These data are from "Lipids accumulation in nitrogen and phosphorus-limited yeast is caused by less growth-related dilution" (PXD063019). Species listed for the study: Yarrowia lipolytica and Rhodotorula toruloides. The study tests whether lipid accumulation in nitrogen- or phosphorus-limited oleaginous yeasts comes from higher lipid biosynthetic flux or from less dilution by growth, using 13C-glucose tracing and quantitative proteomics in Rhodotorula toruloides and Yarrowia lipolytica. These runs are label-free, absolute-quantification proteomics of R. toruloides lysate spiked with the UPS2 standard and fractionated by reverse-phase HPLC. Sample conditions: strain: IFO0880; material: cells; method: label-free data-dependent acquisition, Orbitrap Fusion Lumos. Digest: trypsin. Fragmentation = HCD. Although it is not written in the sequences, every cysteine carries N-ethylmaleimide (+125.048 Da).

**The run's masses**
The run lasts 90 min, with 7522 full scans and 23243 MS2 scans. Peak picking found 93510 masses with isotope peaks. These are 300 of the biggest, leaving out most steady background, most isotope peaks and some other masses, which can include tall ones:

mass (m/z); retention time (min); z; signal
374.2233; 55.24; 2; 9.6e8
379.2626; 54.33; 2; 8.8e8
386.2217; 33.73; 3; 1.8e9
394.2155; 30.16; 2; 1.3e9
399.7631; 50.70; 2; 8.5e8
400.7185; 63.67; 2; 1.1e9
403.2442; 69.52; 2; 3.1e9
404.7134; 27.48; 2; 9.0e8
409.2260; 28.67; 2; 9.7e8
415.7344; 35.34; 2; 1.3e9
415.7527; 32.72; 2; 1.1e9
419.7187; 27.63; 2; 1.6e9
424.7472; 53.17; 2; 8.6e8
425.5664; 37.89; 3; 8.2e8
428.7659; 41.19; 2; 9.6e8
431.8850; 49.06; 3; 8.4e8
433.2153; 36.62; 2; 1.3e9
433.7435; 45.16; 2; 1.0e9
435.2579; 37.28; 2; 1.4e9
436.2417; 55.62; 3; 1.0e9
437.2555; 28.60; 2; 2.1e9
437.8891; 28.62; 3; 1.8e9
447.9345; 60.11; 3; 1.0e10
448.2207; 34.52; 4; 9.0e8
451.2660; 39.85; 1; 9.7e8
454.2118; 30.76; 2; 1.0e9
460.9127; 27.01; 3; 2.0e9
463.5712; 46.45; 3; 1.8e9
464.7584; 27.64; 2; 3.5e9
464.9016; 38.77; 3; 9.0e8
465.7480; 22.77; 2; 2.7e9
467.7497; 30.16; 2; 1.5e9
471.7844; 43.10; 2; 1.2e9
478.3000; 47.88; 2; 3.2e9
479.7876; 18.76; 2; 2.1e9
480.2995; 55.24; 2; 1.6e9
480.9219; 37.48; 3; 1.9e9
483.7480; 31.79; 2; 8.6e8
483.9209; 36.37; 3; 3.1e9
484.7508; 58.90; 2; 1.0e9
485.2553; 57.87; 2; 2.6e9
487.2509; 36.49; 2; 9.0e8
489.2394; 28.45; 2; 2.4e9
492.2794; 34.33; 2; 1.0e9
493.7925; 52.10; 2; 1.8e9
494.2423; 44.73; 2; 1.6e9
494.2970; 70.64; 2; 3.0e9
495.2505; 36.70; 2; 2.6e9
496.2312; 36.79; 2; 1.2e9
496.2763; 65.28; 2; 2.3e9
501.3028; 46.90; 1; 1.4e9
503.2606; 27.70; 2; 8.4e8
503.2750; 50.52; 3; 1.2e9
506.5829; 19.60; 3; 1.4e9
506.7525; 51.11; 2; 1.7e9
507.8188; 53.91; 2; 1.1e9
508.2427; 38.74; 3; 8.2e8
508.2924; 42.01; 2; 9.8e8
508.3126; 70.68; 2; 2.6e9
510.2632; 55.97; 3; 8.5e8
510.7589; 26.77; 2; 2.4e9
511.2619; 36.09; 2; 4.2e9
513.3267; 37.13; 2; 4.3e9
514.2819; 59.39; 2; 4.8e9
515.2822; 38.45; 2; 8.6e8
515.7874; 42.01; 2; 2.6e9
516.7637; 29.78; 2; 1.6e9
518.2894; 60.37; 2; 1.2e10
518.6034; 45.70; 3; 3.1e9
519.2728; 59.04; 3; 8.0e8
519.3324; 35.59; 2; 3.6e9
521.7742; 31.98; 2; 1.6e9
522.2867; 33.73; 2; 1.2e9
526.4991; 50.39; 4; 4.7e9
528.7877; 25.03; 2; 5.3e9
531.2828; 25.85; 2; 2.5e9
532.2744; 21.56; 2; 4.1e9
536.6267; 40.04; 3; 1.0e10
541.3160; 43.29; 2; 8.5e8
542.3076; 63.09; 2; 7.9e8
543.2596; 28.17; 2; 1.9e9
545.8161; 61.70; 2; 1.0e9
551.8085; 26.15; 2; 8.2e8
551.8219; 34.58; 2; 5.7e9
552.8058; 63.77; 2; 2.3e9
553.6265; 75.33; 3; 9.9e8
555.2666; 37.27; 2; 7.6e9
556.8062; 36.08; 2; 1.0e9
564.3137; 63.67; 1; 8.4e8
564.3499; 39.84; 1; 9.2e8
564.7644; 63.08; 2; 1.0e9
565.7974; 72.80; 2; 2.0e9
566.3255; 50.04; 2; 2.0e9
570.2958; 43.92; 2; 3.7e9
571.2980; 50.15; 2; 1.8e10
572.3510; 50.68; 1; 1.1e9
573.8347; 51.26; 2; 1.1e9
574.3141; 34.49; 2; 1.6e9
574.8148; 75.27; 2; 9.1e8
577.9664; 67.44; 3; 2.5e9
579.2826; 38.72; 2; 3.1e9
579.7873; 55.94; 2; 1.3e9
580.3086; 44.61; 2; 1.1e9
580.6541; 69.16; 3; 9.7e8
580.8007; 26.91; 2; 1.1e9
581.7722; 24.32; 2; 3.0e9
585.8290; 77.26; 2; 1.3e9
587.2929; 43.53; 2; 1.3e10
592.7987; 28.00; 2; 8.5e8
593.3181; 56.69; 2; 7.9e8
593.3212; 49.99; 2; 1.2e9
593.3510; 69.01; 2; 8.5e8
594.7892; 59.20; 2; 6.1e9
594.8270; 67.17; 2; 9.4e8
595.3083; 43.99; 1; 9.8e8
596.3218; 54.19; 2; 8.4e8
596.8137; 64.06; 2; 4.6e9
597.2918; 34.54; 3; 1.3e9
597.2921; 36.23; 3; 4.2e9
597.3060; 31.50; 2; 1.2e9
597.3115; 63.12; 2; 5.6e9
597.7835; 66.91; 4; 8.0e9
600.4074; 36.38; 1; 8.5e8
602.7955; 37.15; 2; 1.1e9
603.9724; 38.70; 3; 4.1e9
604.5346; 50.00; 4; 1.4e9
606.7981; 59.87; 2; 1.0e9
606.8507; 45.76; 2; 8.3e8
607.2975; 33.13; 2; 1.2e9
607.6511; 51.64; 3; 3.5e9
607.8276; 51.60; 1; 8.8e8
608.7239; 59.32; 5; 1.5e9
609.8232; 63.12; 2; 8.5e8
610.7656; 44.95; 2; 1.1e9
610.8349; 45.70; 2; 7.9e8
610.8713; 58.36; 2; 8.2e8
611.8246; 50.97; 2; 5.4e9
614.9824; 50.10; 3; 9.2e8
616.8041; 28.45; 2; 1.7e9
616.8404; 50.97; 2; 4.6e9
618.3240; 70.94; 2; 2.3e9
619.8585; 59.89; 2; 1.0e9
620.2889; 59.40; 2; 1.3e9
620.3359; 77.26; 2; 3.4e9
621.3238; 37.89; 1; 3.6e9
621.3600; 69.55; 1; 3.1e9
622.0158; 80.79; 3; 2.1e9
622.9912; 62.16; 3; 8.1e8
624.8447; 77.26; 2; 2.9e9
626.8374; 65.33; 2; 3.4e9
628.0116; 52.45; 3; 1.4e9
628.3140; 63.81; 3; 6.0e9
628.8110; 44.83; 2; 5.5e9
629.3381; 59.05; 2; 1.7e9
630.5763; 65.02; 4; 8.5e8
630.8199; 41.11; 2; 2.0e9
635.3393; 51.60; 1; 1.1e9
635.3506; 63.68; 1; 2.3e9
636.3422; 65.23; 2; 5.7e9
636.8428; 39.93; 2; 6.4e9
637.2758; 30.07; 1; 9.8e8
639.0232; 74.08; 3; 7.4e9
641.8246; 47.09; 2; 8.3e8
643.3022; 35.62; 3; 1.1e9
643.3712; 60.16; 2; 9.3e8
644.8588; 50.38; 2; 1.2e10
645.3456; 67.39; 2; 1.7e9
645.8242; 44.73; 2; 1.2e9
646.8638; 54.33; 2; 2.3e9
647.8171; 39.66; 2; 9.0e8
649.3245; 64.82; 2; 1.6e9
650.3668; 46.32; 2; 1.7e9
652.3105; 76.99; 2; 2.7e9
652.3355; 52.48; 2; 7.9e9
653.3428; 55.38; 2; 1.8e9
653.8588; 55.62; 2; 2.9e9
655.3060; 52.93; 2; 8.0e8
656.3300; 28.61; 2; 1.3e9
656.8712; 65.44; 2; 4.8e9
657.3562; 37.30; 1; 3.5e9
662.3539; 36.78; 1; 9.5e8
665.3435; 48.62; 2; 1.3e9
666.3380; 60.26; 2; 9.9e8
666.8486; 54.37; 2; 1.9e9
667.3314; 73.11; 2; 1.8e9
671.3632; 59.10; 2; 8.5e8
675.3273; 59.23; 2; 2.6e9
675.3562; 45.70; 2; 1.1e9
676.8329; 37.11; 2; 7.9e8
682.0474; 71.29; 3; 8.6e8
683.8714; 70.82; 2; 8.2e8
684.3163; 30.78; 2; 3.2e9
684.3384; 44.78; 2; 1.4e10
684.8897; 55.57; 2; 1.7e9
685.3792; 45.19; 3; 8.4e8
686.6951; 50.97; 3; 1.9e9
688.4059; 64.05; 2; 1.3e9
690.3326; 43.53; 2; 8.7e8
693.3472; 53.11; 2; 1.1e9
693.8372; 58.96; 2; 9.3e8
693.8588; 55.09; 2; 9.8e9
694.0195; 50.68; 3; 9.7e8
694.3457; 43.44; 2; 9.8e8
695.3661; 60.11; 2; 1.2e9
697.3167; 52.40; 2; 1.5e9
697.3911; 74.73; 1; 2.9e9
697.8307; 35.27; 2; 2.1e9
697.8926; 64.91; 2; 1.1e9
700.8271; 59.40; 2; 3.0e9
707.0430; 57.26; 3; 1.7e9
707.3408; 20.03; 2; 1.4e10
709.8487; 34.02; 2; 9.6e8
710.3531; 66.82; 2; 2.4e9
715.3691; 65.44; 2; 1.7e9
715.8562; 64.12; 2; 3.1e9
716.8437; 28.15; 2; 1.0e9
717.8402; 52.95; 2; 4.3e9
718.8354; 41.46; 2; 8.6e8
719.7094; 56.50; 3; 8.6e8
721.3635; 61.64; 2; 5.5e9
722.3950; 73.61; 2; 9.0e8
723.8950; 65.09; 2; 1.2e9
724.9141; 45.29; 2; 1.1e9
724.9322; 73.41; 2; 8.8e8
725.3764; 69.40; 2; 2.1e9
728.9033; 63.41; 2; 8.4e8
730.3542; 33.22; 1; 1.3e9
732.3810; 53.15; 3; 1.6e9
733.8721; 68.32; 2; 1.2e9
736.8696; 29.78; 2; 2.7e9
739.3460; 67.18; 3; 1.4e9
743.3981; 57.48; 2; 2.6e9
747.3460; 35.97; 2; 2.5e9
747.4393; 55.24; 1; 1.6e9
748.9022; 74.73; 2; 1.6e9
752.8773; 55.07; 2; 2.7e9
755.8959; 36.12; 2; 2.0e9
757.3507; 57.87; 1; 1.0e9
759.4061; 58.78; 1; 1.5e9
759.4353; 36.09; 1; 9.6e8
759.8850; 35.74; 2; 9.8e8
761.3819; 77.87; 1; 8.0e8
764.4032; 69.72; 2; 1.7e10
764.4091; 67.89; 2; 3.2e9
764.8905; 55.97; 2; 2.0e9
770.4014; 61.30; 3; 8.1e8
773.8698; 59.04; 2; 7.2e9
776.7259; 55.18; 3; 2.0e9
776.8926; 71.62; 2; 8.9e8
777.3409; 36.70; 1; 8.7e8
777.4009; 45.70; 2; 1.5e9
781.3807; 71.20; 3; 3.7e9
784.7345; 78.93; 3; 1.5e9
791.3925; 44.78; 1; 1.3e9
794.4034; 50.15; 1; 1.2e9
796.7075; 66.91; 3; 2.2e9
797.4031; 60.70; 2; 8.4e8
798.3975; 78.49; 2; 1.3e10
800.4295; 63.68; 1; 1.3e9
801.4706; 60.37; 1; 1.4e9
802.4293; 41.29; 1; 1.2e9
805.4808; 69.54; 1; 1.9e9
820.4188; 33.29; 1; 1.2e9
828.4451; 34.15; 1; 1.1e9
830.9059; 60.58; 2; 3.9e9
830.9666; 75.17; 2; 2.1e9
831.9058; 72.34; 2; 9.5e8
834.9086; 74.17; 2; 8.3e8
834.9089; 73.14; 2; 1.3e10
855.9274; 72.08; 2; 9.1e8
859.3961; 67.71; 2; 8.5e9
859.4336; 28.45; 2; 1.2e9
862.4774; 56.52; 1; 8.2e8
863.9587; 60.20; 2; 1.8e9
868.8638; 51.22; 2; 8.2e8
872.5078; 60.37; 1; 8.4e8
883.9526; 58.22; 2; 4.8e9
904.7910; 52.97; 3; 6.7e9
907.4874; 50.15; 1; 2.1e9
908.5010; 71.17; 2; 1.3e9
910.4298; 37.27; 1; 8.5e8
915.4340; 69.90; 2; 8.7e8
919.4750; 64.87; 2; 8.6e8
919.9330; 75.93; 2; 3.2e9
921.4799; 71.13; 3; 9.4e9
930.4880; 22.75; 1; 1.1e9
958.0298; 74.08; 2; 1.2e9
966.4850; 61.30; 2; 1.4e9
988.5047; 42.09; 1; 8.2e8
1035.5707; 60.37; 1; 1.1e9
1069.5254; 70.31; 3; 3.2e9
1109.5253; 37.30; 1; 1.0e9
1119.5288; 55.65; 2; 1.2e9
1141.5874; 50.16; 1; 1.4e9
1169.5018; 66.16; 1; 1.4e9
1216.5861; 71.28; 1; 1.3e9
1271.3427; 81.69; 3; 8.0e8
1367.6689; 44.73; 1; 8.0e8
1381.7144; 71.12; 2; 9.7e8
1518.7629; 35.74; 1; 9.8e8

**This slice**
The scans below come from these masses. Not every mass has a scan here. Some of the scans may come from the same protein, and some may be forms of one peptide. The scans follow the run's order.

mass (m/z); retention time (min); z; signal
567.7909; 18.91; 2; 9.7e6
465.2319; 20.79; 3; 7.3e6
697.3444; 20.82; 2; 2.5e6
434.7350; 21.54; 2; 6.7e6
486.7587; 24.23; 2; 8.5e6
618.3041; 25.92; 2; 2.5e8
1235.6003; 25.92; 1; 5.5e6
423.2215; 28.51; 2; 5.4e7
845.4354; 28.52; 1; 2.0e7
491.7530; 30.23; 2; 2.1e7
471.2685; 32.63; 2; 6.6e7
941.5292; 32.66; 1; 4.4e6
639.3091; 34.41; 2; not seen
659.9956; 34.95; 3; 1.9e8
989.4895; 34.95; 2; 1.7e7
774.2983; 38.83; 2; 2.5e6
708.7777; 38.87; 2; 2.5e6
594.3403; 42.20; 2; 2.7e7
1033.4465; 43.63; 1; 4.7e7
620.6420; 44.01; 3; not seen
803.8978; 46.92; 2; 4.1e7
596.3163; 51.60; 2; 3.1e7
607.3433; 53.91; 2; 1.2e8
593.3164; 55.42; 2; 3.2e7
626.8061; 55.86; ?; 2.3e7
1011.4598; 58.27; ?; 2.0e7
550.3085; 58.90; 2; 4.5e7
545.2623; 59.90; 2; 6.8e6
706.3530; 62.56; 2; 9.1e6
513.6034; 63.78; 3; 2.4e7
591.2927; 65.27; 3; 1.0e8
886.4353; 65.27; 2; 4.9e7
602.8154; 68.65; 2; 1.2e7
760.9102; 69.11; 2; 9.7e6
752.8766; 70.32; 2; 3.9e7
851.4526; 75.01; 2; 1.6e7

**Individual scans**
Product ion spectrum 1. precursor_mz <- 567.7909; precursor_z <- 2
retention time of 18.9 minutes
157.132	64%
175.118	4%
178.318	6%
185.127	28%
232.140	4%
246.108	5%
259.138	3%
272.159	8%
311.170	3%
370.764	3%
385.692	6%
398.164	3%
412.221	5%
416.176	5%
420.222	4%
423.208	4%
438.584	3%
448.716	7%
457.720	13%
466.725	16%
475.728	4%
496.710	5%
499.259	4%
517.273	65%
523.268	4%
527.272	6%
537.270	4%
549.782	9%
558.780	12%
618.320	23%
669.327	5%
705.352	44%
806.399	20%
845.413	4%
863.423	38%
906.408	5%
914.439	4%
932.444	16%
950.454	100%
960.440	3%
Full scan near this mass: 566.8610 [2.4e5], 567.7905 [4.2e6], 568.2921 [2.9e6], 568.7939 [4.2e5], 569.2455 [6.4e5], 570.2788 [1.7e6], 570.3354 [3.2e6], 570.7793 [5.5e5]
Ranking:
#1 SLAGSTTSSPAR	50%
#2 SLAGTSTSSPAR	40%
Two adjacent residues could be the other way round.
Fragment annotation for the first candidate: 175.118 is y1; 517.273 is y5; 806.399 is y8; 863.423 is y9; 272.159 is b3; 618.320 is b7; 705.352 is b8; 845.413 is y9-H2O; 423.208 is y9-H2O(2+); 311.170 is b4-H2O; 499.259 is b6-H2O; 558.780 is precursor-H2O(2+); 157.132 is int(LA-CO); 185.127 is int(LA); 246.108 is int(GST)

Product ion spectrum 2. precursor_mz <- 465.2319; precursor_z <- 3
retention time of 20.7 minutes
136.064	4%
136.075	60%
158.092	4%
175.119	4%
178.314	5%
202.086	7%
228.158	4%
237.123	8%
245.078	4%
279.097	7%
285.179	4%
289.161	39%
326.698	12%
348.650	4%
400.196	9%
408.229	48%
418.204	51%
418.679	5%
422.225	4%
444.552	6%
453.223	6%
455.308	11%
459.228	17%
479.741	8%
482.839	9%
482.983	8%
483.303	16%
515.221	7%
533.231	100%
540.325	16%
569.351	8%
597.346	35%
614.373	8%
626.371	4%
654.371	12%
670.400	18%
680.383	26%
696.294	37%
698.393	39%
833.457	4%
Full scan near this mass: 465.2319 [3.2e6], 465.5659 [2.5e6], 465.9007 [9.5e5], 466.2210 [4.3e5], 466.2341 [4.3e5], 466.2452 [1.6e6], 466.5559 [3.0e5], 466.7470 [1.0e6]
Ranking:
#1 LRGGVGGTYDEGGR	99%
Fragment annotation: 175.119 is y1; 289.161 is y3; 418.204 is y4; 533.231 is y5; 696.294 is y6; 348.650 is y6(2+); 483.303 is b5; 540.325 is b6; 597.346 is b7; 698.393 is b8; 158.092 is y1-NH3; 400.196 is y4-H2O; 515.221 is y5-H2O; 418.679 is y8-H2O(2+); 680.383 is b8-H2O; 422.225 is b9-H2O(2+); 479.741 is b10-H2O(2+); 455.308 is a5; 569.351 is a7; 670.400 is a8; 459.228 is precursor-H2O(3+); 245.078 is int(DE); 279.097 is int(YD); 136.075 is Y immonium

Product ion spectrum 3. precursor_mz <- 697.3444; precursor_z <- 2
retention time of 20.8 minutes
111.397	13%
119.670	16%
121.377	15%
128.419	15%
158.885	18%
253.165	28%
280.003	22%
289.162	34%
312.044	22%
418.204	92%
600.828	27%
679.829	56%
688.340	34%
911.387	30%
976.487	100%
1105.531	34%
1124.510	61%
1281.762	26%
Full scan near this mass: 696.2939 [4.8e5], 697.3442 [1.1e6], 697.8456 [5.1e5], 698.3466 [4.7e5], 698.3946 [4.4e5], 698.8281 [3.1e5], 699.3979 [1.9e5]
Ranking:
#1 LRGGVGGTYDEGGR	90%
Fragment annotation: 289.162 is y3; 418.204 is y4; 911.387 is y9; 1124.510 is y12; 976.487 is b10; 1105.531 is b11; 253.165 is b2-NH3; 688.340 is precursor-H2O(2+)

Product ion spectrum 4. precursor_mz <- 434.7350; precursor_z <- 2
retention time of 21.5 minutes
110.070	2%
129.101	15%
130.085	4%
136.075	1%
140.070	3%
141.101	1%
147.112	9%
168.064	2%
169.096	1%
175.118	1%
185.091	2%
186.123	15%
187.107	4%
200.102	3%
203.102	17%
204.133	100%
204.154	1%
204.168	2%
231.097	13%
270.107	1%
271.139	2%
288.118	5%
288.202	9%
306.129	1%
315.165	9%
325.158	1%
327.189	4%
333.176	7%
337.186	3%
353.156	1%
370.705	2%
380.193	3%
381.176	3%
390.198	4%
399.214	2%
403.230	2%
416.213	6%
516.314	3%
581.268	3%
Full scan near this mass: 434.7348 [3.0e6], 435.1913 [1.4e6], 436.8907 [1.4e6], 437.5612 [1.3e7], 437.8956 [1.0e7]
Ranking:
#1 AGSHIDLR	90%
Fragment annotation: 175.118 is y1; 288.202 is y2; 403.230 is y3; 516.314 is y4; 327.189 is y5(2+); 370.705 is y6(2+); 399.214 is y7(2+); 353.156 is b4; 581.268 is b6; 325.158 is a4; 110.070 is H immonium

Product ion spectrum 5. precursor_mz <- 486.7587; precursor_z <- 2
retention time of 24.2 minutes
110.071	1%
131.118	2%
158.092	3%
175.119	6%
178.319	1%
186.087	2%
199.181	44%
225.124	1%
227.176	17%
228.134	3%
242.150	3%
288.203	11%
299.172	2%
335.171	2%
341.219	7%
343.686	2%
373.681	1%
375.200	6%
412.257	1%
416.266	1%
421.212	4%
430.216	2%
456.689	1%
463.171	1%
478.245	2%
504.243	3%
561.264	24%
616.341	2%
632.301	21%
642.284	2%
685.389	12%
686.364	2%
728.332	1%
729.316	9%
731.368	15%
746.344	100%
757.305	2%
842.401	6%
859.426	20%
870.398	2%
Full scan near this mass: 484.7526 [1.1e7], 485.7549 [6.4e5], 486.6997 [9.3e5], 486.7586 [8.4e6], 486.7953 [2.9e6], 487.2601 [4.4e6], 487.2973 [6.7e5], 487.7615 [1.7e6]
Ranking:
#1 ILNAGEAER	99%
Fragment annotation: 175.119 is y1; 375.200 is y3; 504.243 is y4; 561.264 is y5; 632.301 is y6; 746.344 is y7; 373.681 is y7(2+); 859.426 is y8; 430.216 is y8(2+); 227.176 is b2; 341.219 is b3; 412.257 is b4; 158.092 is y1-NH3; 728.332 is y7-H2O; 729.316 is y7-NH3; 842.401 is y8-NH3; 421.212 is y8-H2O(2+); 199.181 is a2; 478.245 is precursor-NH3(2+); 186.087 is int(NA); 228.134 is int(LN); 299.172 is int(LNA)

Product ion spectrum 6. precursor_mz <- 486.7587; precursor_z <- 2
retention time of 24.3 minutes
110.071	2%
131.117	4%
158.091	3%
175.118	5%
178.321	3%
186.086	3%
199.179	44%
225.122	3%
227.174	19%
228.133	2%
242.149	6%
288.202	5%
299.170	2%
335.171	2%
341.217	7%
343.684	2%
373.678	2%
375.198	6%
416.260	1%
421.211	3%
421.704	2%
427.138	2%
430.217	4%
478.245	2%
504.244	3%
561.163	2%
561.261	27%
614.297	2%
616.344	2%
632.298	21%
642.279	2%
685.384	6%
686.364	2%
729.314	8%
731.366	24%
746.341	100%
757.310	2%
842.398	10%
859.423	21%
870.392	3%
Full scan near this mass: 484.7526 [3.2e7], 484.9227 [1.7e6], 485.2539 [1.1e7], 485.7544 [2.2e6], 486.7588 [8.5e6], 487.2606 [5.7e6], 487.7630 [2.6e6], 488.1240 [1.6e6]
The same precursor as scan 5 and at about the same time. The peaks in common include that scan's y3, y4, y5, y6, y7, y7(2+), y8 and y8(2+).
Ranking:
#1 ILNAGEAER	99%
Fragment annotation: 175.118 is y1; 375.198 is y3; 504.244 is y4; 561.261 is y5; 632.298 is y6; 746.341 is y7; 373.678 is y7(2+); 859.423 is y8; 430.217 is y8(2+); 227.174 is b2; 341.217 is b3; 158.091 is y1-NH3; 729.314 is y7-NH3; 842.398 is y8-NH3; 421.211 is y8-H2O(2+); 421.704 is y8-NH3(2+); 199.179 is a2; 478.245 is precursor-NH3(2+); 186.086 is int(NA); 228.133 is int(LN); 299.170 is int(LNA)

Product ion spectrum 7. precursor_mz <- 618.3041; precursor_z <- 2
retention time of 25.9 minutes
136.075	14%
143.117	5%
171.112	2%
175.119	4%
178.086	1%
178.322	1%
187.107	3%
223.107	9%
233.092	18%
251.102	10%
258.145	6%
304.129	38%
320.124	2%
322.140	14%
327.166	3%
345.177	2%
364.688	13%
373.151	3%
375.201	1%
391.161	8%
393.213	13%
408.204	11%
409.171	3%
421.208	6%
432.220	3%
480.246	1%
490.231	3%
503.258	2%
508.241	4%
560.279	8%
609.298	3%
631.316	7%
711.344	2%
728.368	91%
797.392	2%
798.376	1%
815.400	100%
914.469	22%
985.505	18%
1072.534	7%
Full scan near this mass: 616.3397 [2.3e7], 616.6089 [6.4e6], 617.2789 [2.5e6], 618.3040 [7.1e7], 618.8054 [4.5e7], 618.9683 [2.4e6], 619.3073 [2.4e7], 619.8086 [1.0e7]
Ranking:
#1 YSAVSPAGAGAER	99%
Fragment annotation: 175.119 is y1; 375.201 is y3; 432.220 is y4; 503.258 is y5; 560.279 is y6; 631.316 is y7; 728.368 is y8; 364.688 is y8(2+); 815.400 is y9; 408.204 is y9(2+); 914.469 is y10; 985.505 is y11; 1072.534 is y12; 251.102 is b2; 322.140 is b3; 421.208 is b4; 508.241 is b5; 711.344 is y8-NH3; 797.392 is y9-H2O; 798.376 is y9-NH3; 233.092 is b2-H2O; 304.129 is b3-H2O; 490.231 is b5-H2O; 223.107 is a2; 393.213 is a4; 480.246 is a5; 609.298 is precursor-H2O(2+); 143.117 is int(AV-CO); 171.112 is int(AV); 187.107 is int(VS); 258.145 is int(SAV); 345.177 is int(SAVS); 136.075 is Y immonium

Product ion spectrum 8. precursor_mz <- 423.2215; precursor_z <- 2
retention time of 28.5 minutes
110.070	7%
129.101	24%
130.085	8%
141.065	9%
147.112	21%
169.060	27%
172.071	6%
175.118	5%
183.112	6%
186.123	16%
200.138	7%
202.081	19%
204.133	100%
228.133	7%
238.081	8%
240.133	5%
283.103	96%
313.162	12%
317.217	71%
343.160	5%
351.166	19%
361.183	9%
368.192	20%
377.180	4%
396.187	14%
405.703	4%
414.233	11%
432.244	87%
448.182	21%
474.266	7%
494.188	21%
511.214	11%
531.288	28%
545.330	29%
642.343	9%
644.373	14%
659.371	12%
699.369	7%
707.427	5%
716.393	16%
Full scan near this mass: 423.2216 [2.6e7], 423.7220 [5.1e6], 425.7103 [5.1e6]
Ranking:
#1 EGNLDLGK	99%
Fragment annotation: 147.112 is y1; 204.133 is y2; 317.217 is y3; 432.244 is y4; 545.330 is y5; 659.371 is y6; 716.393 is y7; 129.101 is y1-H2O; 130.085 is y1-NH3; 186.123 is y2-H2O; 414.233 is y4-H2O; 642.343 is y6-NH3; 699.369 is y7-NH3; 169.060 is b2-H2O; 283.103 is b3-H2O; 396.187 is b4-H2O; 511.214 is b5-H2O; 172.071 is int(GN); 200.138 is int(NL-CO); 228.133 is int(NL); 343.160 is int(NLD)

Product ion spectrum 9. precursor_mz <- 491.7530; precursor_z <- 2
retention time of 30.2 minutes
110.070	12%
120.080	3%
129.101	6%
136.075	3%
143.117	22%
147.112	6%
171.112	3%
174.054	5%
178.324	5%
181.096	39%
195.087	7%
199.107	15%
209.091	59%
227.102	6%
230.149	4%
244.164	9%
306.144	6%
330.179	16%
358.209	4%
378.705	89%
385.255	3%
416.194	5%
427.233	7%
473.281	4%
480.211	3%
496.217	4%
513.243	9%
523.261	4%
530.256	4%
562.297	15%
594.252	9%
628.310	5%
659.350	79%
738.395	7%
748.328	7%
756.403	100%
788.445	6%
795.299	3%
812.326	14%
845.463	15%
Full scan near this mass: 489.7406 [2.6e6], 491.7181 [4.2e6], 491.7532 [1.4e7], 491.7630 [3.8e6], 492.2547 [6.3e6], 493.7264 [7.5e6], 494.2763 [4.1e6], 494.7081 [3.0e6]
Ranking:
#1 EPPPGFNPK	99%
Fragment annotation: 147.112 is y1; 244.164 is y2; 358.209 is y3; 562.297 is y5; 659.350 is y6; 330.179 is y6(2+); 756.403 is y7; 378.705 is y7(2+); 427.233 is y8(2+); 227.102 is b2; 129.101 is y1-H2O; 209.091 is b2-H2O; 306.144 is b3-H2O; 199.107 is a2; 416.194 is int(PGFN); 513.243 is int(PPGFN); 120.080 is F immonium

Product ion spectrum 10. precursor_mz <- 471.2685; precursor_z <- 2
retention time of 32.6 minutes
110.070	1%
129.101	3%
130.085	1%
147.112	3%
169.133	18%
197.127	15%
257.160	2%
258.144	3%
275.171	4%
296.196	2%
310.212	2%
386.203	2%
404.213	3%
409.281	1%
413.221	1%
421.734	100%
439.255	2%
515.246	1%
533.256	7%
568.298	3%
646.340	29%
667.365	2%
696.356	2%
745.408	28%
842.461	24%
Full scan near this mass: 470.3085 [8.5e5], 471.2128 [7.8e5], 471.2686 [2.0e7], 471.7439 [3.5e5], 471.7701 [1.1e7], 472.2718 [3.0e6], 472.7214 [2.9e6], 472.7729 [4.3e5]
Ranking:
#1 VPVLEEQK	99%
Fragment annotation: 147.112 is y1; 275.171 is y2; 404.213 is y3; 533.256 is y4; 646.340 is y5; 745.408 is y6; 842.461 is y7; 421.734 is y7(2+); 197.127 is b2; 296.196 is b3; 409.281 is b4; 667.365 is b6; 129.101 is y1-H2O; 130.085 is y1-NH3; 257.160 is y2-H2O; 258.144 is y2-NH3; 386.203 is y3-H2O; 515.246 is y4-H2O; 413.221 is y7-NH3(2+); 169.133 is a2; 310.212 is int(PVL); 439.255 is int(PVLE); 568.298 is int(PVLEE); 696.356 is int(PVLEEQ)

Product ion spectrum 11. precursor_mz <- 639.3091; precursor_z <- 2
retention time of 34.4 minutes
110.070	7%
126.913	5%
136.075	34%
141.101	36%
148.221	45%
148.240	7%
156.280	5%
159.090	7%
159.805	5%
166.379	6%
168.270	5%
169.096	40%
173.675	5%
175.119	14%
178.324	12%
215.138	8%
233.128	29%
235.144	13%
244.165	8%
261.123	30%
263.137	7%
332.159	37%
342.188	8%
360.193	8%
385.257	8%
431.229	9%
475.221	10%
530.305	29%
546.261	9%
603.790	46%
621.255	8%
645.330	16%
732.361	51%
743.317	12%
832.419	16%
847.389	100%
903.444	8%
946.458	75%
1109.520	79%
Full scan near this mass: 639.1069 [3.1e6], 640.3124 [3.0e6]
Ranking:
#1 APYVDSDLQNR	99%
Fragment annotation: 175.119 is y1; 530.305 is y4; 645.330 is y5; 732.361 is y6; 847.389 is y7; 946.458 is y8; 1109.520 is y9; 603.790 is y10(2+); 169.096 is b2; 332.159 is b3; 431.229 is b4; 141.101 is a2; 233.128 is int(PY-CO); 235.144 is int(YV-CO); 261.123 is int(PY); 263.137 is int(YV); 360.193 is int(PYV); 475.221 is int(PYVD); 136.075 is Y immonium

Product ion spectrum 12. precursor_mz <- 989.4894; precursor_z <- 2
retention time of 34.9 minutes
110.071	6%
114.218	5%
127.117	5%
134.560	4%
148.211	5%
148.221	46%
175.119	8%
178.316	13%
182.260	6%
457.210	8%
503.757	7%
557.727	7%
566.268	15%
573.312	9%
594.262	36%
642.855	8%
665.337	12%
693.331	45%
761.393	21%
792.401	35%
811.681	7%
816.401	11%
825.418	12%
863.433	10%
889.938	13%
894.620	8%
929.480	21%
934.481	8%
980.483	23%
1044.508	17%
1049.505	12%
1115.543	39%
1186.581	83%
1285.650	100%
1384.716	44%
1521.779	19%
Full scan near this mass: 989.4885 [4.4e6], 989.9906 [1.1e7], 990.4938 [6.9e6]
Ranking:
#1 AQEGAHVVAADINEQAAQR	99%
Fragment annotation: 175.119 is y1; 573.312 is y5; 816.401 is y7; 929.480 is y8; 1044.508 is y9; 1115.543 is y10; 1186.581 is y11; 1285.650 is y12; 1384.716 is y13; 1521.779 is y14; 761.393 is y14(2+); 825.418 is y16(2+); 889.938 is y17(2+); 457.210 is b5; 594.262 is b6; 693.331 is b7; 792.401 is b8; 863.433 is b9; 934.481 is b10; 1049.505 is b11; 566.268 is a6; 665.337 is a7; 980.483 is precursor-H2O(2+); 110.071 is H immonium

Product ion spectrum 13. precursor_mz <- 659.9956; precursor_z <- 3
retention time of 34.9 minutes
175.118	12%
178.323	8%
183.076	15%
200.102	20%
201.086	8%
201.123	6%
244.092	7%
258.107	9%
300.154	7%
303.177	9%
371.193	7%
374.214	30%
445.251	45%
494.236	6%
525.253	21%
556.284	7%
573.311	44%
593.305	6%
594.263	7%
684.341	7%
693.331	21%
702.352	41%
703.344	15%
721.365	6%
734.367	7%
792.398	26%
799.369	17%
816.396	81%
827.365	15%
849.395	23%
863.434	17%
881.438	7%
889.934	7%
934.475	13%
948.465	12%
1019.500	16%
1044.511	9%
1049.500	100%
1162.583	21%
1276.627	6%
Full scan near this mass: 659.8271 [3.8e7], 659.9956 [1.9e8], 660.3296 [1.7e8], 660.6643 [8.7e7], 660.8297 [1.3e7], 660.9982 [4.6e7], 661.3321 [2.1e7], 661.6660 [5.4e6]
Same neutral mass as scan 12, in a different charge state and at about the same time. Shared peaks include that scan's b9, b10, b11, y1, y5, y7, y9 and y17(2+).
Ranking:
#1 AQEGAHVVAADINEQAAQR	99%
Fragment annotation: 175.118 is y1; 303.177 is y2; 374.214 is y3; 445.251 is y4; 573.311 is y5; 702.352 is y6; 816.396 is y7; 1044.511 is y9; 889.934 is y17(2+); 200.102 is b2; 594.263 is b6; 693.331 is b7; 792.398 is b8; 863.434 is b9; 934.475 is b10; 1049.500 is b11; 525.253 is b11(2+); 1162.583 is b12; 1276.627 is b13; 703.344 is b14(2+); 556.284 is y5-NH3; 684.341 is y6-H2O; 799.369 is y7-NH3; 183.076 is b2-NH3; 244.092 is int(NE); 258.107 is int(QE); 300.154 is int(ADI); 371.193 is int(AADI)

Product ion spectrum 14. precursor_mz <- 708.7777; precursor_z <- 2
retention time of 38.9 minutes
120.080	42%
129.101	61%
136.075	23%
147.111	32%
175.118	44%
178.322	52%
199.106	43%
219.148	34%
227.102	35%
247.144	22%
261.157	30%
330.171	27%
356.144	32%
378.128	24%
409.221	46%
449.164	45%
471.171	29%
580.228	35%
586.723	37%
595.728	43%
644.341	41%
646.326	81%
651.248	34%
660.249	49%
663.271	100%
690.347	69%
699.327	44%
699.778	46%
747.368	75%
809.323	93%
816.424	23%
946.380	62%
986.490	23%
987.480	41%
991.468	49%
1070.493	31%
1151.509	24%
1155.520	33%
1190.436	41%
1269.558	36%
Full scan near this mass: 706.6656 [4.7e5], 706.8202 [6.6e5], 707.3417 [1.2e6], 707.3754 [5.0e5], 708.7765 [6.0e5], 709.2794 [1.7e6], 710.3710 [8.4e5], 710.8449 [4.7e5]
Ranking:
#1 PEEDHGCDFSR	99%
Fragment annotation: 175.118 is y1; 409.221 is y3; 809.323 is y6; 946.380 is y7; 595.728 is y9(2+); 660.249 is y10(2+); 227.102 is b2; 356.144 is b3; 471.171 is b4; 586.723 is y9-H2O(2+); 651.248 is y10-H2O(2+); 199.106 is a2; 120.080 is F immonium

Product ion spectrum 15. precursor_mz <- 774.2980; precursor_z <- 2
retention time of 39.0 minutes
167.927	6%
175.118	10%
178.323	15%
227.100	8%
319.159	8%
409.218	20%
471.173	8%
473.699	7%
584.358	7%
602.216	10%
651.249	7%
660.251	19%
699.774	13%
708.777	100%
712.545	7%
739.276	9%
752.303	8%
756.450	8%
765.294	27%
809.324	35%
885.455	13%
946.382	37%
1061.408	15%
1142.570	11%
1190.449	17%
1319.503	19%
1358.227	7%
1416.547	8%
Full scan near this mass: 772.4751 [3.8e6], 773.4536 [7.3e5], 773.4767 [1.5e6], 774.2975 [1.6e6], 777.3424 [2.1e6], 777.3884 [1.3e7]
Relative to scan 14, this peptide measures about 131.04 Da heavier. Shared peaks include scan 14's y1, y3, y6, y7 and y10(2+). Shifted by that mass: that scan's b4 to 602.216 (b5 here).
Ranking:
#1 MPEEDHGCDFSR	99%
Fragment annotation: 175.118 is y1; 409.218 is y3; 752.303 is y5; 809.324 is y6; 946.382 is y7; 473.699 is y7(2+); 1061.408 is y8; 1190.449 is y9; 1319.503 is y10; 660.251 is y10(2+); 1416.547 is y11; 708.777 is y11(2+); 602.216 is b5; 739.276 is b6; 651.249 is y10-H2O(2+); 699.774 is y11-H2O(2+); 765.294 is precursor-H2O(2+); 227.100 is int(PE); 471.173 is int(PEED)

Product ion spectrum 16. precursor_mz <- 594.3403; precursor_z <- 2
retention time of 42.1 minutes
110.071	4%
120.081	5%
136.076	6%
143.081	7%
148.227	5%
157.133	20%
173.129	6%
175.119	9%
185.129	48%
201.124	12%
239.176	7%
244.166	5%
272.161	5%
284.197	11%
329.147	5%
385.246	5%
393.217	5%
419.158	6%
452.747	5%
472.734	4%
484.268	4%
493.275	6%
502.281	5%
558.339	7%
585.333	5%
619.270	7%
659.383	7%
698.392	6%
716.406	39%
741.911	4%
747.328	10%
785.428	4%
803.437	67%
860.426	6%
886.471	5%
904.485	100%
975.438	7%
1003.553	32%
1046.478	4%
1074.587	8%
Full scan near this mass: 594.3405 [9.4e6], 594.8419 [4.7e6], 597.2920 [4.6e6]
Ranking:
#1 LAVTSGTNGVIR	99%
Fragment annotation: 175.119 is y1; 558.339 is y5; 659.383 is y6; 716.406 is y7; 803.437 is y8; 904.485 is y9; 452.747 is y9(2+); 1003.553 is y10; 502.281 is y10(2+); 1074.587 is y11; 185.129 is b2; 284.197 is b3; 385.246 is b4; 698.392 is y7-H2O; 785.428 is y8-H2O; 393.217 is y8-H2O(2+); 886.471 is y9-H2O; 493.275 is y10-H2O(2+); 157.133 is a2; 585.333 is precursor-H2O(2+); 173.129 is int(VT-CO); 201.124 is int(VT); 272.161 is int(AVT)

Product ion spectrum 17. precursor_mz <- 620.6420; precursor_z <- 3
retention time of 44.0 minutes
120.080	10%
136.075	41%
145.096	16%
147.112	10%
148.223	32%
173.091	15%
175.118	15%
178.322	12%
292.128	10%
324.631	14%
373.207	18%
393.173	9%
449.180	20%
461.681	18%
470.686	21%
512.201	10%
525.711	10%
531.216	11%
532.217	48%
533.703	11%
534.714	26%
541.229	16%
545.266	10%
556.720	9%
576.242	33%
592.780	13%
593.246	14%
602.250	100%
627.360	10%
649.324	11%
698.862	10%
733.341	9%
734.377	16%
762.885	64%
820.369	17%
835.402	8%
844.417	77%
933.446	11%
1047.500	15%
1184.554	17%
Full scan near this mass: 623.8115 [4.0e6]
Ranking:
#1 ATYGAVIHNLSSSGEPEK	99%
Fragment annotation: 147.112 is y1; 373.207 is y3; 733.341 is y7; 820.369 is y8; 933.446 is y9; 1047.500 is y10; 1184.554 is y11; 592.780 is y11(2+); 649.324 is y12(2+); 698.862 is y13(2+); 734.377 is y14(2+); 762.885 is y15(2+); 844.417 is y16(2+); 173.091 is b2; 393.173 is b4; 835.402 is y16-H2O(2+); 545.266 is b6-H2O; 145.096 is a2; 292.128 is int(YGA); 136.075 is Y immonium

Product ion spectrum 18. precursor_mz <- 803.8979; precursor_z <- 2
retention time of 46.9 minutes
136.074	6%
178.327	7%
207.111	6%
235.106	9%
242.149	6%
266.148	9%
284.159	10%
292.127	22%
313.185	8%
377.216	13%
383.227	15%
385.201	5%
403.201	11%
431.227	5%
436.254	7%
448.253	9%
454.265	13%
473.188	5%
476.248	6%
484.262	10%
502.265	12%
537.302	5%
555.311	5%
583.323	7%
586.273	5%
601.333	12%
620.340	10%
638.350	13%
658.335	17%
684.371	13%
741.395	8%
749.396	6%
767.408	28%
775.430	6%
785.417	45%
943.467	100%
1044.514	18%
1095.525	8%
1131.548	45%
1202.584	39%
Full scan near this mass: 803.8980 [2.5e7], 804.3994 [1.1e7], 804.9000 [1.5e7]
Ranking:
#1 YAGLASTPSTPSAPMR	90%
Fragment annotation: 658.335 is y6; 943.467 is y9; 1044.514 is y10; 1131.548 is y11; 1202.584 is y12; 235.106 is b2; 292.127 is b3; 476.248 is b5; 385.201 is y3-H2O; 207.111 is a2; 448.253 is a5; 242.149 is int(AGL); 313.185 is int(AGLA); 136.074 is Y immonium

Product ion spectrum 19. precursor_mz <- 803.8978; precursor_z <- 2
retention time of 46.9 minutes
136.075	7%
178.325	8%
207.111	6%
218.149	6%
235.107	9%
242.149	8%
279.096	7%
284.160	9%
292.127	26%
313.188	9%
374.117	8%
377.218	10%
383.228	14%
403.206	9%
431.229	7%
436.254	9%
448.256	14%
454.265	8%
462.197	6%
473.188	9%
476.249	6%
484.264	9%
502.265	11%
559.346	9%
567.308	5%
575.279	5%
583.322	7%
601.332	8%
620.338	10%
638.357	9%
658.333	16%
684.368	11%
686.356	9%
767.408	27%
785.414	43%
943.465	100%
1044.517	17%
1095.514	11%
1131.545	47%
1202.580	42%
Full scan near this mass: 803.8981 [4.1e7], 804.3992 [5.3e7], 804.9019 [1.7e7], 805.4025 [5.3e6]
Same precursor as scan 18 and at about the same time. The peaks in common include scan 18's b2, b3, b5, y6, y9, y10, y11 and y12.
Ranking:
#1 YAGLASTPSTPSAPMR	99%
Fragment annotation: 658.333 is y6; 943.465 is y9; 1044.517 is y10; 1131.545 is y11; 1202.580 is y12; 235.107 is b2; 292.127 is b3; 476.249 is b5; 207.111 is a2; 448.256 is a5; 242.149 is int(AGL); 313.188 is int(AGLA); 136.075 is Y immonium

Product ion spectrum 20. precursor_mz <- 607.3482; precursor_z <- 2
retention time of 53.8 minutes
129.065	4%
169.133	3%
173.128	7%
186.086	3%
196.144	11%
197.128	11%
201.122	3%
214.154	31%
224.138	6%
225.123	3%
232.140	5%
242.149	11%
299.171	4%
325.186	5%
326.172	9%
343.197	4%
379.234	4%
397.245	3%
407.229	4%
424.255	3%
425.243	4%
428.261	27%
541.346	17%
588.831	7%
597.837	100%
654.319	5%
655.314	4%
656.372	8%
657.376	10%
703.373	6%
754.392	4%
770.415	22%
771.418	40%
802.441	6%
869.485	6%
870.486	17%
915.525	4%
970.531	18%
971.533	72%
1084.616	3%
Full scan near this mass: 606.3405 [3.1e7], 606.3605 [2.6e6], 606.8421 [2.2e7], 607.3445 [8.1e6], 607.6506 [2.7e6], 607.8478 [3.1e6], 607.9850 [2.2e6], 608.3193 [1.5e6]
Ranking:
#1 ANILVATDVAAR	90%
Fragment annotation: 703.373 is y7; 802.441 is y8; 915.525 is y9; 186.086 is b2; 299.171 is b3

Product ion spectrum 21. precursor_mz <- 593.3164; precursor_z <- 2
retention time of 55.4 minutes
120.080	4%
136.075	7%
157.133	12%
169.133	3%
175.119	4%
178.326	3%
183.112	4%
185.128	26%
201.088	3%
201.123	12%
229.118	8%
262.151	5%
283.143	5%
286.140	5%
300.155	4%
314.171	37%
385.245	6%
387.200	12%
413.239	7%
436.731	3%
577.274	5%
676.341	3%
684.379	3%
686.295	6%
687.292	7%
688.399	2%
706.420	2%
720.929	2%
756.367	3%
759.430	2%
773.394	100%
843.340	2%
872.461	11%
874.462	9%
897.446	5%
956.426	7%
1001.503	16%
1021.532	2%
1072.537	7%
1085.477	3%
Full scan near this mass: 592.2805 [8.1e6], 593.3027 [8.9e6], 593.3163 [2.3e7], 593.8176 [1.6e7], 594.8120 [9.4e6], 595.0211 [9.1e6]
Ranking:
#1 LAEVPVWESR	99%
Fragment annotation: 175.119 is y1; 262.151 is y2; 577.274 is y4; 676.341 is y5; 773.394 is y6; 387.200 is y6(2+); 872.461 is y7; 436.731 is y7(2+); 1001.503 is y8; 1072.537 is y9; 185.128 is b2; 314.171 is b3; 413.239 is b4; 756.367 is y6-NH3; 157.133 is a2; 385.245 is a4; 201.088 is int(AE); 201.123 is int(EV-CO); 229.118 is int(EV); 300.155 is int(AEV)

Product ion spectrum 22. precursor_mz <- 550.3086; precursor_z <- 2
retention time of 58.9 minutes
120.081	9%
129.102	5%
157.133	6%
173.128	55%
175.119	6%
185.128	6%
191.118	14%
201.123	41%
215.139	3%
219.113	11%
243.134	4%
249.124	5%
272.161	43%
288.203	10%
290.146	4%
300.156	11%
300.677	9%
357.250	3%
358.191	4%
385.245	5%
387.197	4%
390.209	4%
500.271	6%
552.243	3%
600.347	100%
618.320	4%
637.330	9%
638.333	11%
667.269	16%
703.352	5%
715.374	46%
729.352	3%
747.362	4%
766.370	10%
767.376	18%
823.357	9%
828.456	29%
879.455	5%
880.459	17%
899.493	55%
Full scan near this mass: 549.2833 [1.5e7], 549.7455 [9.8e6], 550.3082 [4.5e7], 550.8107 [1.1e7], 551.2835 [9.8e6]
Ranking:
#1 SLALDPLTNR	99%
Fragment annotation: 175.119 is y1; 390.209 is y3; 600.347 is y5; 300.677 is y5(2+); 715.374 is y6; 358.191 is y6(2+); 828.456 is y7; 899.493 is y8; 201.123 is b2; 272.161 is b3; 385.245 is b4; 500.271 is b5; 173.128 is a2; 357.250 is a4; 157.133 is int(LA-CO); 185.128 is int(LA); 215.139 is int(LT); 300.156 is int(ALD)

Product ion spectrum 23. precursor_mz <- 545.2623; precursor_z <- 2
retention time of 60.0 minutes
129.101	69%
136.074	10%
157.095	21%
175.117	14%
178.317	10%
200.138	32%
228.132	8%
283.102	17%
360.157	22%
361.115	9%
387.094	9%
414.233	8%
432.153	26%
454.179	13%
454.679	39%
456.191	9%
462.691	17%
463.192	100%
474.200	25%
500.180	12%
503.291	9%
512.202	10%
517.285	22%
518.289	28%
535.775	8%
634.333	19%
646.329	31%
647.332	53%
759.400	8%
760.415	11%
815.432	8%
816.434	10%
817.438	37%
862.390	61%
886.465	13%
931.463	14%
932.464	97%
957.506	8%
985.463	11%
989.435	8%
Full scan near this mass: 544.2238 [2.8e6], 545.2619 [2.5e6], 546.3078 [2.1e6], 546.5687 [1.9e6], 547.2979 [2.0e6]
Ranking:
#1 NLCMLTGGR	98%
Fragment annotation: 175.117 is y1; 503.291 is y5; 634.333 is y6; 862.390 is y7; 228.132 is b2; 456.191 is b3; 200.138 is a2

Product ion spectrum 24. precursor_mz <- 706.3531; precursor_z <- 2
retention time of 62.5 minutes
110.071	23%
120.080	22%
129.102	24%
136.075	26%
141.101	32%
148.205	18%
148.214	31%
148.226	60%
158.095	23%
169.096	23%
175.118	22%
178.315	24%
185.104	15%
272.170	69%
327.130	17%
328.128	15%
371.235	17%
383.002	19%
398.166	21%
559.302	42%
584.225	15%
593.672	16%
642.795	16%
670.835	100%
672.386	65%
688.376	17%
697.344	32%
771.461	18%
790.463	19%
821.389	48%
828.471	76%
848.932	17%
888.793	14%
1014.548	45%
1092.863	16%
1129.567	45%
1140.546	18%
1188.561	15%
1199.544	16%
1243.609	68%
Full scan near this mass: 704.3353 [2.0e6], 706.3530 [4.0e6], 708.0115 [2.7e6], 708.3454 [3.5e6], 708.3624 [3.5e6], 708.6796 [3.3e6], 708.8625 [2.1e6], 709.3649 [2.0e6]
Ranking:
#1 APNN[Deamidated]GEGVLGMVPR	99%
Fragment annotation: 175.118 is y1; 272.170 is y2; 371.235 is y3; 559.302 is y5; 672.386 is y6; 771.461 is y7; 828.471 is y8; 1014.548 is y10; 1129.567 is y11; 1243.609 is y12; 670.835 is y13(2+); 169.096 is b2; 398.166 is b4; 584.225 is b6; 1140.546 is b12; 158.095 is y1-NH3; 141.101 is a2; 697.344 is precursor-H2O(2+); 327.130 is int(PNN[Deamidated])

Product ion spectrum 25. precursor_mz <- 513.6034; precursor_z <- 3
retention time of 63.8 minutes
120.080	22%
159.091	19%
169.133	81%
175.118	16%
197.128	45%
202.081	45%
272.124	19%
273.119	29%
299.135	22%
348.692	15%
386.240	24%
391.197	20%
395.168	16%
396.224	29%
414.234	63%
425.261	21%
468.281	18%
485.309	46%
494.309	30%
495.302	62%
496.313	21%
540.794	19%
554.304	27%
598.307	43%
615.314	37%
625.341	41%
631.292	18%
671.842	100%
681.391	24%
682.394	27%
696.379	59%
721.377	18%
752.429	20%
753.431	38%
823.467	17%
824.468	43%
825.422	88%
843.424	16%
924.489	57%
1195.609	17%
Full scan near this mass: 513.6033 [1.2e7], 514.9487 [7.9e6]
Ranking:
#1 PVFDGVVEAAEHIR	99%
Fragment annotation: 175.118 is y1; 425.261 is y3; 554.304 is y4; 625.341 is y5; 696.379 is y6; 348.692 is y6(2+); 825.422 is y7; 924.489 is y8; 540.794 is y10(2+); 1195.609 is y11; 598.307 is y11(2+); 671.842 is y12(2+); 721.377 is y13(2+); 197.128 is b2; 615.314 is b6; 843.424 is b8; 169.133 is a2; 272.124 is int(DGV); 120.080 is F immonium

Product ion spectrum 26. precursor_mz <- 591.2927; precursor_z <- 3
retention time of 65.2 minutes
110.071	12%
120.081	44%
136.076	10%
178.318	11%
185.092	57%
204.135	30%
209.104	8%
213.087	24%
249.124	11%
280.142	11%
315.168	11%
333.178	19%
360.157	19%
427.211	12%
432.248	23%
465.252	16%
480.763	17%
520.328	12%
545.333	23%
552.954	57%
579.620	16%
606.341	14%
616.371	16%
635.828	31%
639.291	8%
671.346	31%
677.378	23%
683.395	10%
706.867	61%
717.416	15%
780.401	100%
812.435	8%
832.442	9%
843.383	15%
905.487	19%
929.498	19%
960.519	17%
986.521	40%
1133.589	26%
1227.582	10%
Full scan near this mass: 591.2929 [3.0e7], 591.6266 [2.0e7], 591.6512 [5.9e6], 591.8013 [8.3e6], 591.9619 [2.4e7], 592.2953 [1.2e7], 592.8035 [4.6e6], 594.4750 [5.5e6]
Ranking:
#1 DPFAAHFGPDTALVEGK	98%
Fragment annotation: 204.135 is y2; 333.178 is y3; 432.248 is y4; 545.333 is y5; 616.371 is y6; 717.416 is y7; 832.442 is y8; 929.498 is y9; 465.252 is y9(2+); 986.521 is y10; 1133.589 is y11; 635.828 is y12(2+); 671.346 is y13(2+); 706.867 is y14(2+); 780.401 is y15(2+); 552.954 is y16(3+); 213.087 is b2; 360.157 is b3; 639.291 is b6; 843.383 is b8; 315.168 is y3-H2O; 185.092 is a2; 209.104 is int(AH); 280.142 is int(AAH); 427.211 is int(FAAH); 110.071 is H immonium; 120.081 is F immonium

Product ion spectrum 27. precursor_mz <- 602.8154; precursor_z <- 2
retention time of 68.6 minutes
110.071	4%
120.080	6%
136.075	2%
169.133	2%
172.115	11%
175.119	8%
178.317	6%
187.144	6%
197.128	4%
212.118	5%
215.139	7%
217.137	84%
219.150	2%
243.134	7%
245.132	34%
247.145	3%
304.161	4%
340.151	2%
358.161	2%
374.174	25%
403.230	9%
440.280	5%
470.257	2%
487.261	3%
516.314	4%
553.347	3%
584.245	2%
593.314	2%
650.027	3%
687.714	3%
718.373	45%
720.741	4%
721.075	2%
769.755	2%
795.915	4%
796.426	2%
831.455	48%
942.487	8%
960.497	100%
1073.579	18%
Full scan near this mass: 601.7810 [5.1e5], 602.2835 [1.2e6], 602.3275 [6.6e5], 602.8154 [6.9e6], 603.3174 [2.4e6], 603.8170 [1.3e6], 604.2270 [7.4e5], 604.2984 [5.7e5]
Ranking:
#1 MLELDSIVER	99%
Fragment annotation: 175.119 is y1; 304.161 is y2; 403.230 is y3; 516.314 is y4; 718.373 is y6; 831.455 is y7; 960.497 is y8; 1073.579 is y9; 245.132 is b2; 374.174 is b3; 487.261 is b4; 942.487 is y8-H2O; 217.137 is a2; 215.139 is int(LE-CO); 243.134 is int(LE); 340.151 is int(ELD-H2O); 358.161 is int(ELD)

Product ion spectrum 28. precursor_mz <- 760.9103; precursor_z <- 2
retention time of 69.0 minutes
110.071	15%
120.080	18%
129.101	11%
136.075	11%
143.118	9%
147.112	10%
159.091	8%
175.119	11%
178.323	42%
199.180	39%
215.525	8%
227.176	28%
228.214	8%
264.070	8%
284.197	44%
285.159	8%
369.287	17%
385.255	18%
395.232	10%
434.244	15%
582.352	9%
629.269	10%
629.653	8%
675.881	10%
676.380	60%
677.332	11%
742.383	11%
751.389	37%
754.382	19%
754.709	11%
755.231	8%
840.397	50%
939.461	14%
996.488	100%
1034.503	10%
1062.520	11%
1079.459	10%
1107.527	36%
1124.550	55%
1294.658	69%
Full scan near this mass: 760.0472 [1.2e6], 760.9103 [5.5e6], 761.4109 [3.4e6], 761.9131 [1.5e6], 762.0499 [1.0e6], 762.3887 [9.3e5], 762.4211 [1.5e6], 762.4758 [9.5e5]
Ranking:
#1 ILGLQGVYQDGVMK	99%
Fragment annotation: 147.112 is y1; 434.244 is y4; 677.332 is y6; 840.397 is y7; 939.461 is y8; 996.488 is y9; 1124.550 is y10; 1294.658 is y12; 227.176 is b2; 284.197 is b3; 582.352 is b6; 129.101 is y1-H2O; 1107.527 is y10-NH3; 199.180 is a2; 285.159 is int(QGV); 136.075 is Y immonium

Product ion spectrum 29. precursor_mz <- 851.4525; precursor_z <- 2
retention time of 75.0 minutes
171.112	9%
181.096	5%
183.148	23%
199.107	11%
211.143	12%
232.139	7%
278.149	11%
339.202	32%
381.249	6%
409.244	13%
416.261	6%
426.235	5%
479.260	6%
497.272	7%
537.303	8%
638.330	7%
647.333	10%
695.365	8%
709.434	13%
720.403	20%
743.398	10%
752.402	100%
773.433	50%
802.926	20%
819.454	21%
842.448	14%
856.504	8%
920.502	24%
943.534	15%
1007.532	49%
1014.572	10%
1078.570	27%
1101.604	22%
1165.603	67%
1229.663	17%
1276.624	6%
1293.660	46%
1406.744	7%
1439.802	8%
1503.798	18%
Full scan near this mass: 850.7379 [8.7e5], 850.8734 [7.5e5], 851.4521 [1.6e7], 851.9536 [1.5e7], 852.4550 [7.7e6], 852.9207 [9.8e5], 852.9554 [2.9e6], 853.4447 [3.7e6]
Ranking:
#1 PTPIQSASFPLM[Oxidation]LAGR	95%
Fragment annotation: 232.139 is y2; 416.261 is y4; 773.433 is y7; 920.502 is y8; 1007.532 is y9; 1078.570 is y10; 1165.603 is y11; 1293.660 is y12; 647.333 is y12(2+); 1406.744 is y13; 1503.798 is y14; 752.402 is y14(2+); 802.926 is y15(2+); 199.107 is b2; 409.244 is b4; 537.303 is b5; 695.365 is b7; 709.434 is y7-CH4SO; 856.504 is y8-CH4SO; 943.534 is y9-CH4SO; 1014.572 is y10-CH4SO; 1101.604 is y11-CH4SO; 1229.663 is y12-CH4SO; 1276.624 is y12-NH3; 638.330 is y12-H2O(2+); 1439.802 is y14-CH4SO; 720.403 is y14-CH4SO(2+); 743.398 is y14-H2O(2+); 181.096 is b2-H2O; 278.149 is b3-H2O; 171.112 is a2; 381.249 is a4; 819.454 is precursor-CH4SO(2+); 842.448 is precursor-H2O(2+); 183.148 is int(PI-CO); 211.143 is int(PI); 339.202 is int(PIQ); 426.235 is int(PIQS); 497.272 is int(PIQSA)

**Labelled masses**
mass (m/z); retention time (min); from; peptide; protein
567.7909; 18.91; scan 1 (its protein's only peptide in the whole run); SLAGSTTSSPAR (only a guess); a variant or close relative of Proteophosphoglycan ppg4 (A0A2T0A5X7), if the peptide is right (rests on one peptide)
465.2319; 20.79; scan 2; LRGGVGGTYDEGGR; glucan 1,3-beta-glucosidase (A0A0K3C9I2)
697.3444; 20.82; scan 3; LRGGVGGTYDEGGR; glucan 1,3-beta-glucosidase (A0A0K3C9I2)
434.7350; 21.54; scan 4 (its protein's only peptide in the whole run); AGSHIDLR; Stress-associated endoplasmic reticulum protein (A0A2T0AIW9) (rests on one peptide)
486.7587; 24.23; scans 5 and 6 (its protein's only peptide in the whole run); ILNAGEAER; BY PROTMAP: gi|472584382|gb|EMS21976.1| methylglutaconyl-CoA hydratase [Rhodosporidium toruloides NP11] gi|647395281|emb|CDR36577.1| RHTO0S02e04016g1_1 [Rhodosporidium toruloides] (A0A0K3CJG2) (rests on one peptide)
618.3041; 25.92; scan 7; YSAVSPAGAGAER; glucan 1,3-beta-glucosidase (A0A0K3C9I2)
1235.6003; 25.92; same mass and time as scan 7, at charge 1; YSAVSPAGAGAER; glucan 1,3-beta-glucosidase (A0A0K3C9I2)
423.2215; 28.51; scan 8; EGNLDLGK; RNA helicase (A0A0K3CCH8)
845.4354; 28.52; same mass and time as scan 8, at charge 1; EGNLDLGK; RNA helicase (A0A0K3CCH8)
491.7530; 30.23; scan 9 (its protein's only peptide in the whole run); EPPPGFNPK; RHTO0S16e00210g1_1 (A0A061BJF0) (rests on one peptide)
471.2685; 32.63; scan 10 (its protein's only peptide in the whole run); VPVLEEQK; Vacuolar protein sorting protein VPS46 (A0A511KH29) (rests on one peptide)
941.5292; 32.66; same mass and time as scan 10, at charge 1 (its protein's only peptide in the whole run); VPVLEEQK; Vacuolar protein sorting protein VPS46 (A0A511KH29) (rests on one peptide)
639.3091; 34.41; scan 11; APYVDSDLQNR; Lectin, mannose-binding 2 (A0A511K7Y9)
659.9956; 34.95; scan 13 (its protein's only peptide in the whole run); AQEGAHVVAADINEQAAQR; BY PROTMAP: gi|342320976|gb|EGU12914.1| Short-chain dehydrogenase [Rhodotorula glutinis ATCC 204091] (A0A0K3CB59) (rests on one peptide)
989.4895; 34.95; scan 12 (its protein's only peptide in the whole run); AQEGAHVVAADINEQAAQR; BY PROTMAP: gi|342320976|gb|EGU12914.1| Short-chain dehydrogenase [Rhodotorula glutinis ATCC 204091] (A0A0K3CB59) (rests on one peptide)
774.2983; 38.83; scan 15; MPEEDHGCDFSR; U3 small nucleolar RNA-associated protein 25 (A0A0K3CEY5)
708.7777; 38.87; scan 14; PEEDHGCDFSR; U3 small nucleolar RNA-associated protein 25 (A0A0K3CEY5)
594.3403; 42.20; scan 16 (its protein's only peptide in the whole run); LAVTSGTNGVIR; WD40-repeat-containing domain protein (A0A2S9ZWD0) (rests on one peptide)
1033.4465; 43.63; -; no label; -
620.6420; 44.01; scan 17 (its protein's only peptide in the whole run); ATYGAVIHNLSSSGEPEK; BY PROTMAP: gi|342319080|gb|EGU11031.1| putative Microtubule-associated protein [Rhodotorula glutinis ATCC 204091] (A0A0K3CAH9) (rests on one peptide)
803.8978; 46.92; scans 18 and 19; YAGLASTPSTPSAPMR; RRM domain-containing protein (A0A0K3CIX2)
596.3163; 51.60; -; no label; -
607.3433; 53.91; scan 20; ANILVATDVAAR; RNA helicase (A0A0K3CCH8)
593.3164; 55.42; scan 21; LAEVPVWESR; BY PROTMAP: gi|472586672|gb|EMS24191.1| ABC fatty acid transporter [Rhodosporidium toruloides NP11] (A0A0K3C8J8)
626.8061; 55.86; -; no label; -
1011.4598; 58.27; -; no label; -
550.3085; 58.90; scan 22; SLALDPLTNR; RRM domain-containing protein (A0A0K3CIX2)
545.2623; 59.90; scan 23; NLCMLTGGR; 40S ribosomal protein S4 (A0A2T0AHZ5)
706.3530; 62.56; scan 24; APNN[Deamidated]GEGVLGMVPR; U3 small nucleolar RNA-associated protein 25 (A0A0K3CEY5)
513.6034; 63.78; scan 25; PVFDGVVEAAEHIR; RRM domain-containing protein (A0A0K3CIX2)
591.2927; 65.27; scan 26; DPFAAHFGPDTALVEGK; U3 small nucleolar RNA-associated protein 25 (A0A0K3CEY5)
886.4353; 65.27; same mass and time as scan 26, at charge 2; DPFAAHFGPDTALVEGK; U3 small nucleolar RNA-associated protein 25 (A0A0K3CEY5)
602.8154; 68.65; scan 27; MLELDSIVER; BY PROTMAP: gi|472586672|gb|EMS24191.1| ABC fatty acid transporter [Rhodosporidium toruloides NP11] (A0A0K3C8J8)
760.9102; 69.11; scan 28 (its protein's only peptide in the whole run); ILGLQGVYQDGVMK; Chitin synthase (A0A2T0AH87) (rests on one peptide)
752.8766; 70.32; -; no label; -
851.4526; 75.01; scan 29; PTPIQSASFPLM[Oxidation]LAGR; RNA helicase (A0A0K3CCH8)

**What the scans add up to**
- Scans 2, 3 and 7: 2 peptides of glucan 1,3-beta-glucosidase (FGENESH: predicted gene_4.41, A0A0K3C9I2). These scans cover residues 85-111 of its 948 residues.
- Scans 8, 20 and 29: 3 peptides of RNA helicase (FGENESH: predicted gene_6.237, A0A0K3CCH8). These scans cover residues 197-212, 323-330 and 511-522 of its 623 residues.
- Scans 14, 15, 24 and 26: 4 peptides of U3 small nucleolar RNA-associated protein 25 (FGENESH: predicted gene_5.538, A0A0K3CEY5). These scans cover residues 116-132, 426-437 and 485-498 of its 719 residues.
- Scans 18, 19, 22 and 25: 3 peptides of RRM domain-containing protein (FGENESH: predicted gene_9.90, A0A0K3CIX2). These scans cover residues 234-249, 320-329 and 738-751 of its 804 residues.
- Scans 21 and 27: 2 peptides of BY PROTMAP: gi|472586672|gb|EMS24191.1| ABC fatty acid transporter [Rhodosporidium toruloides NP11] (FGENESH: predicted gene_3.366, A0A0K3C8J8). These scans cover residues 613-622 and 734-743 of its 761 residues.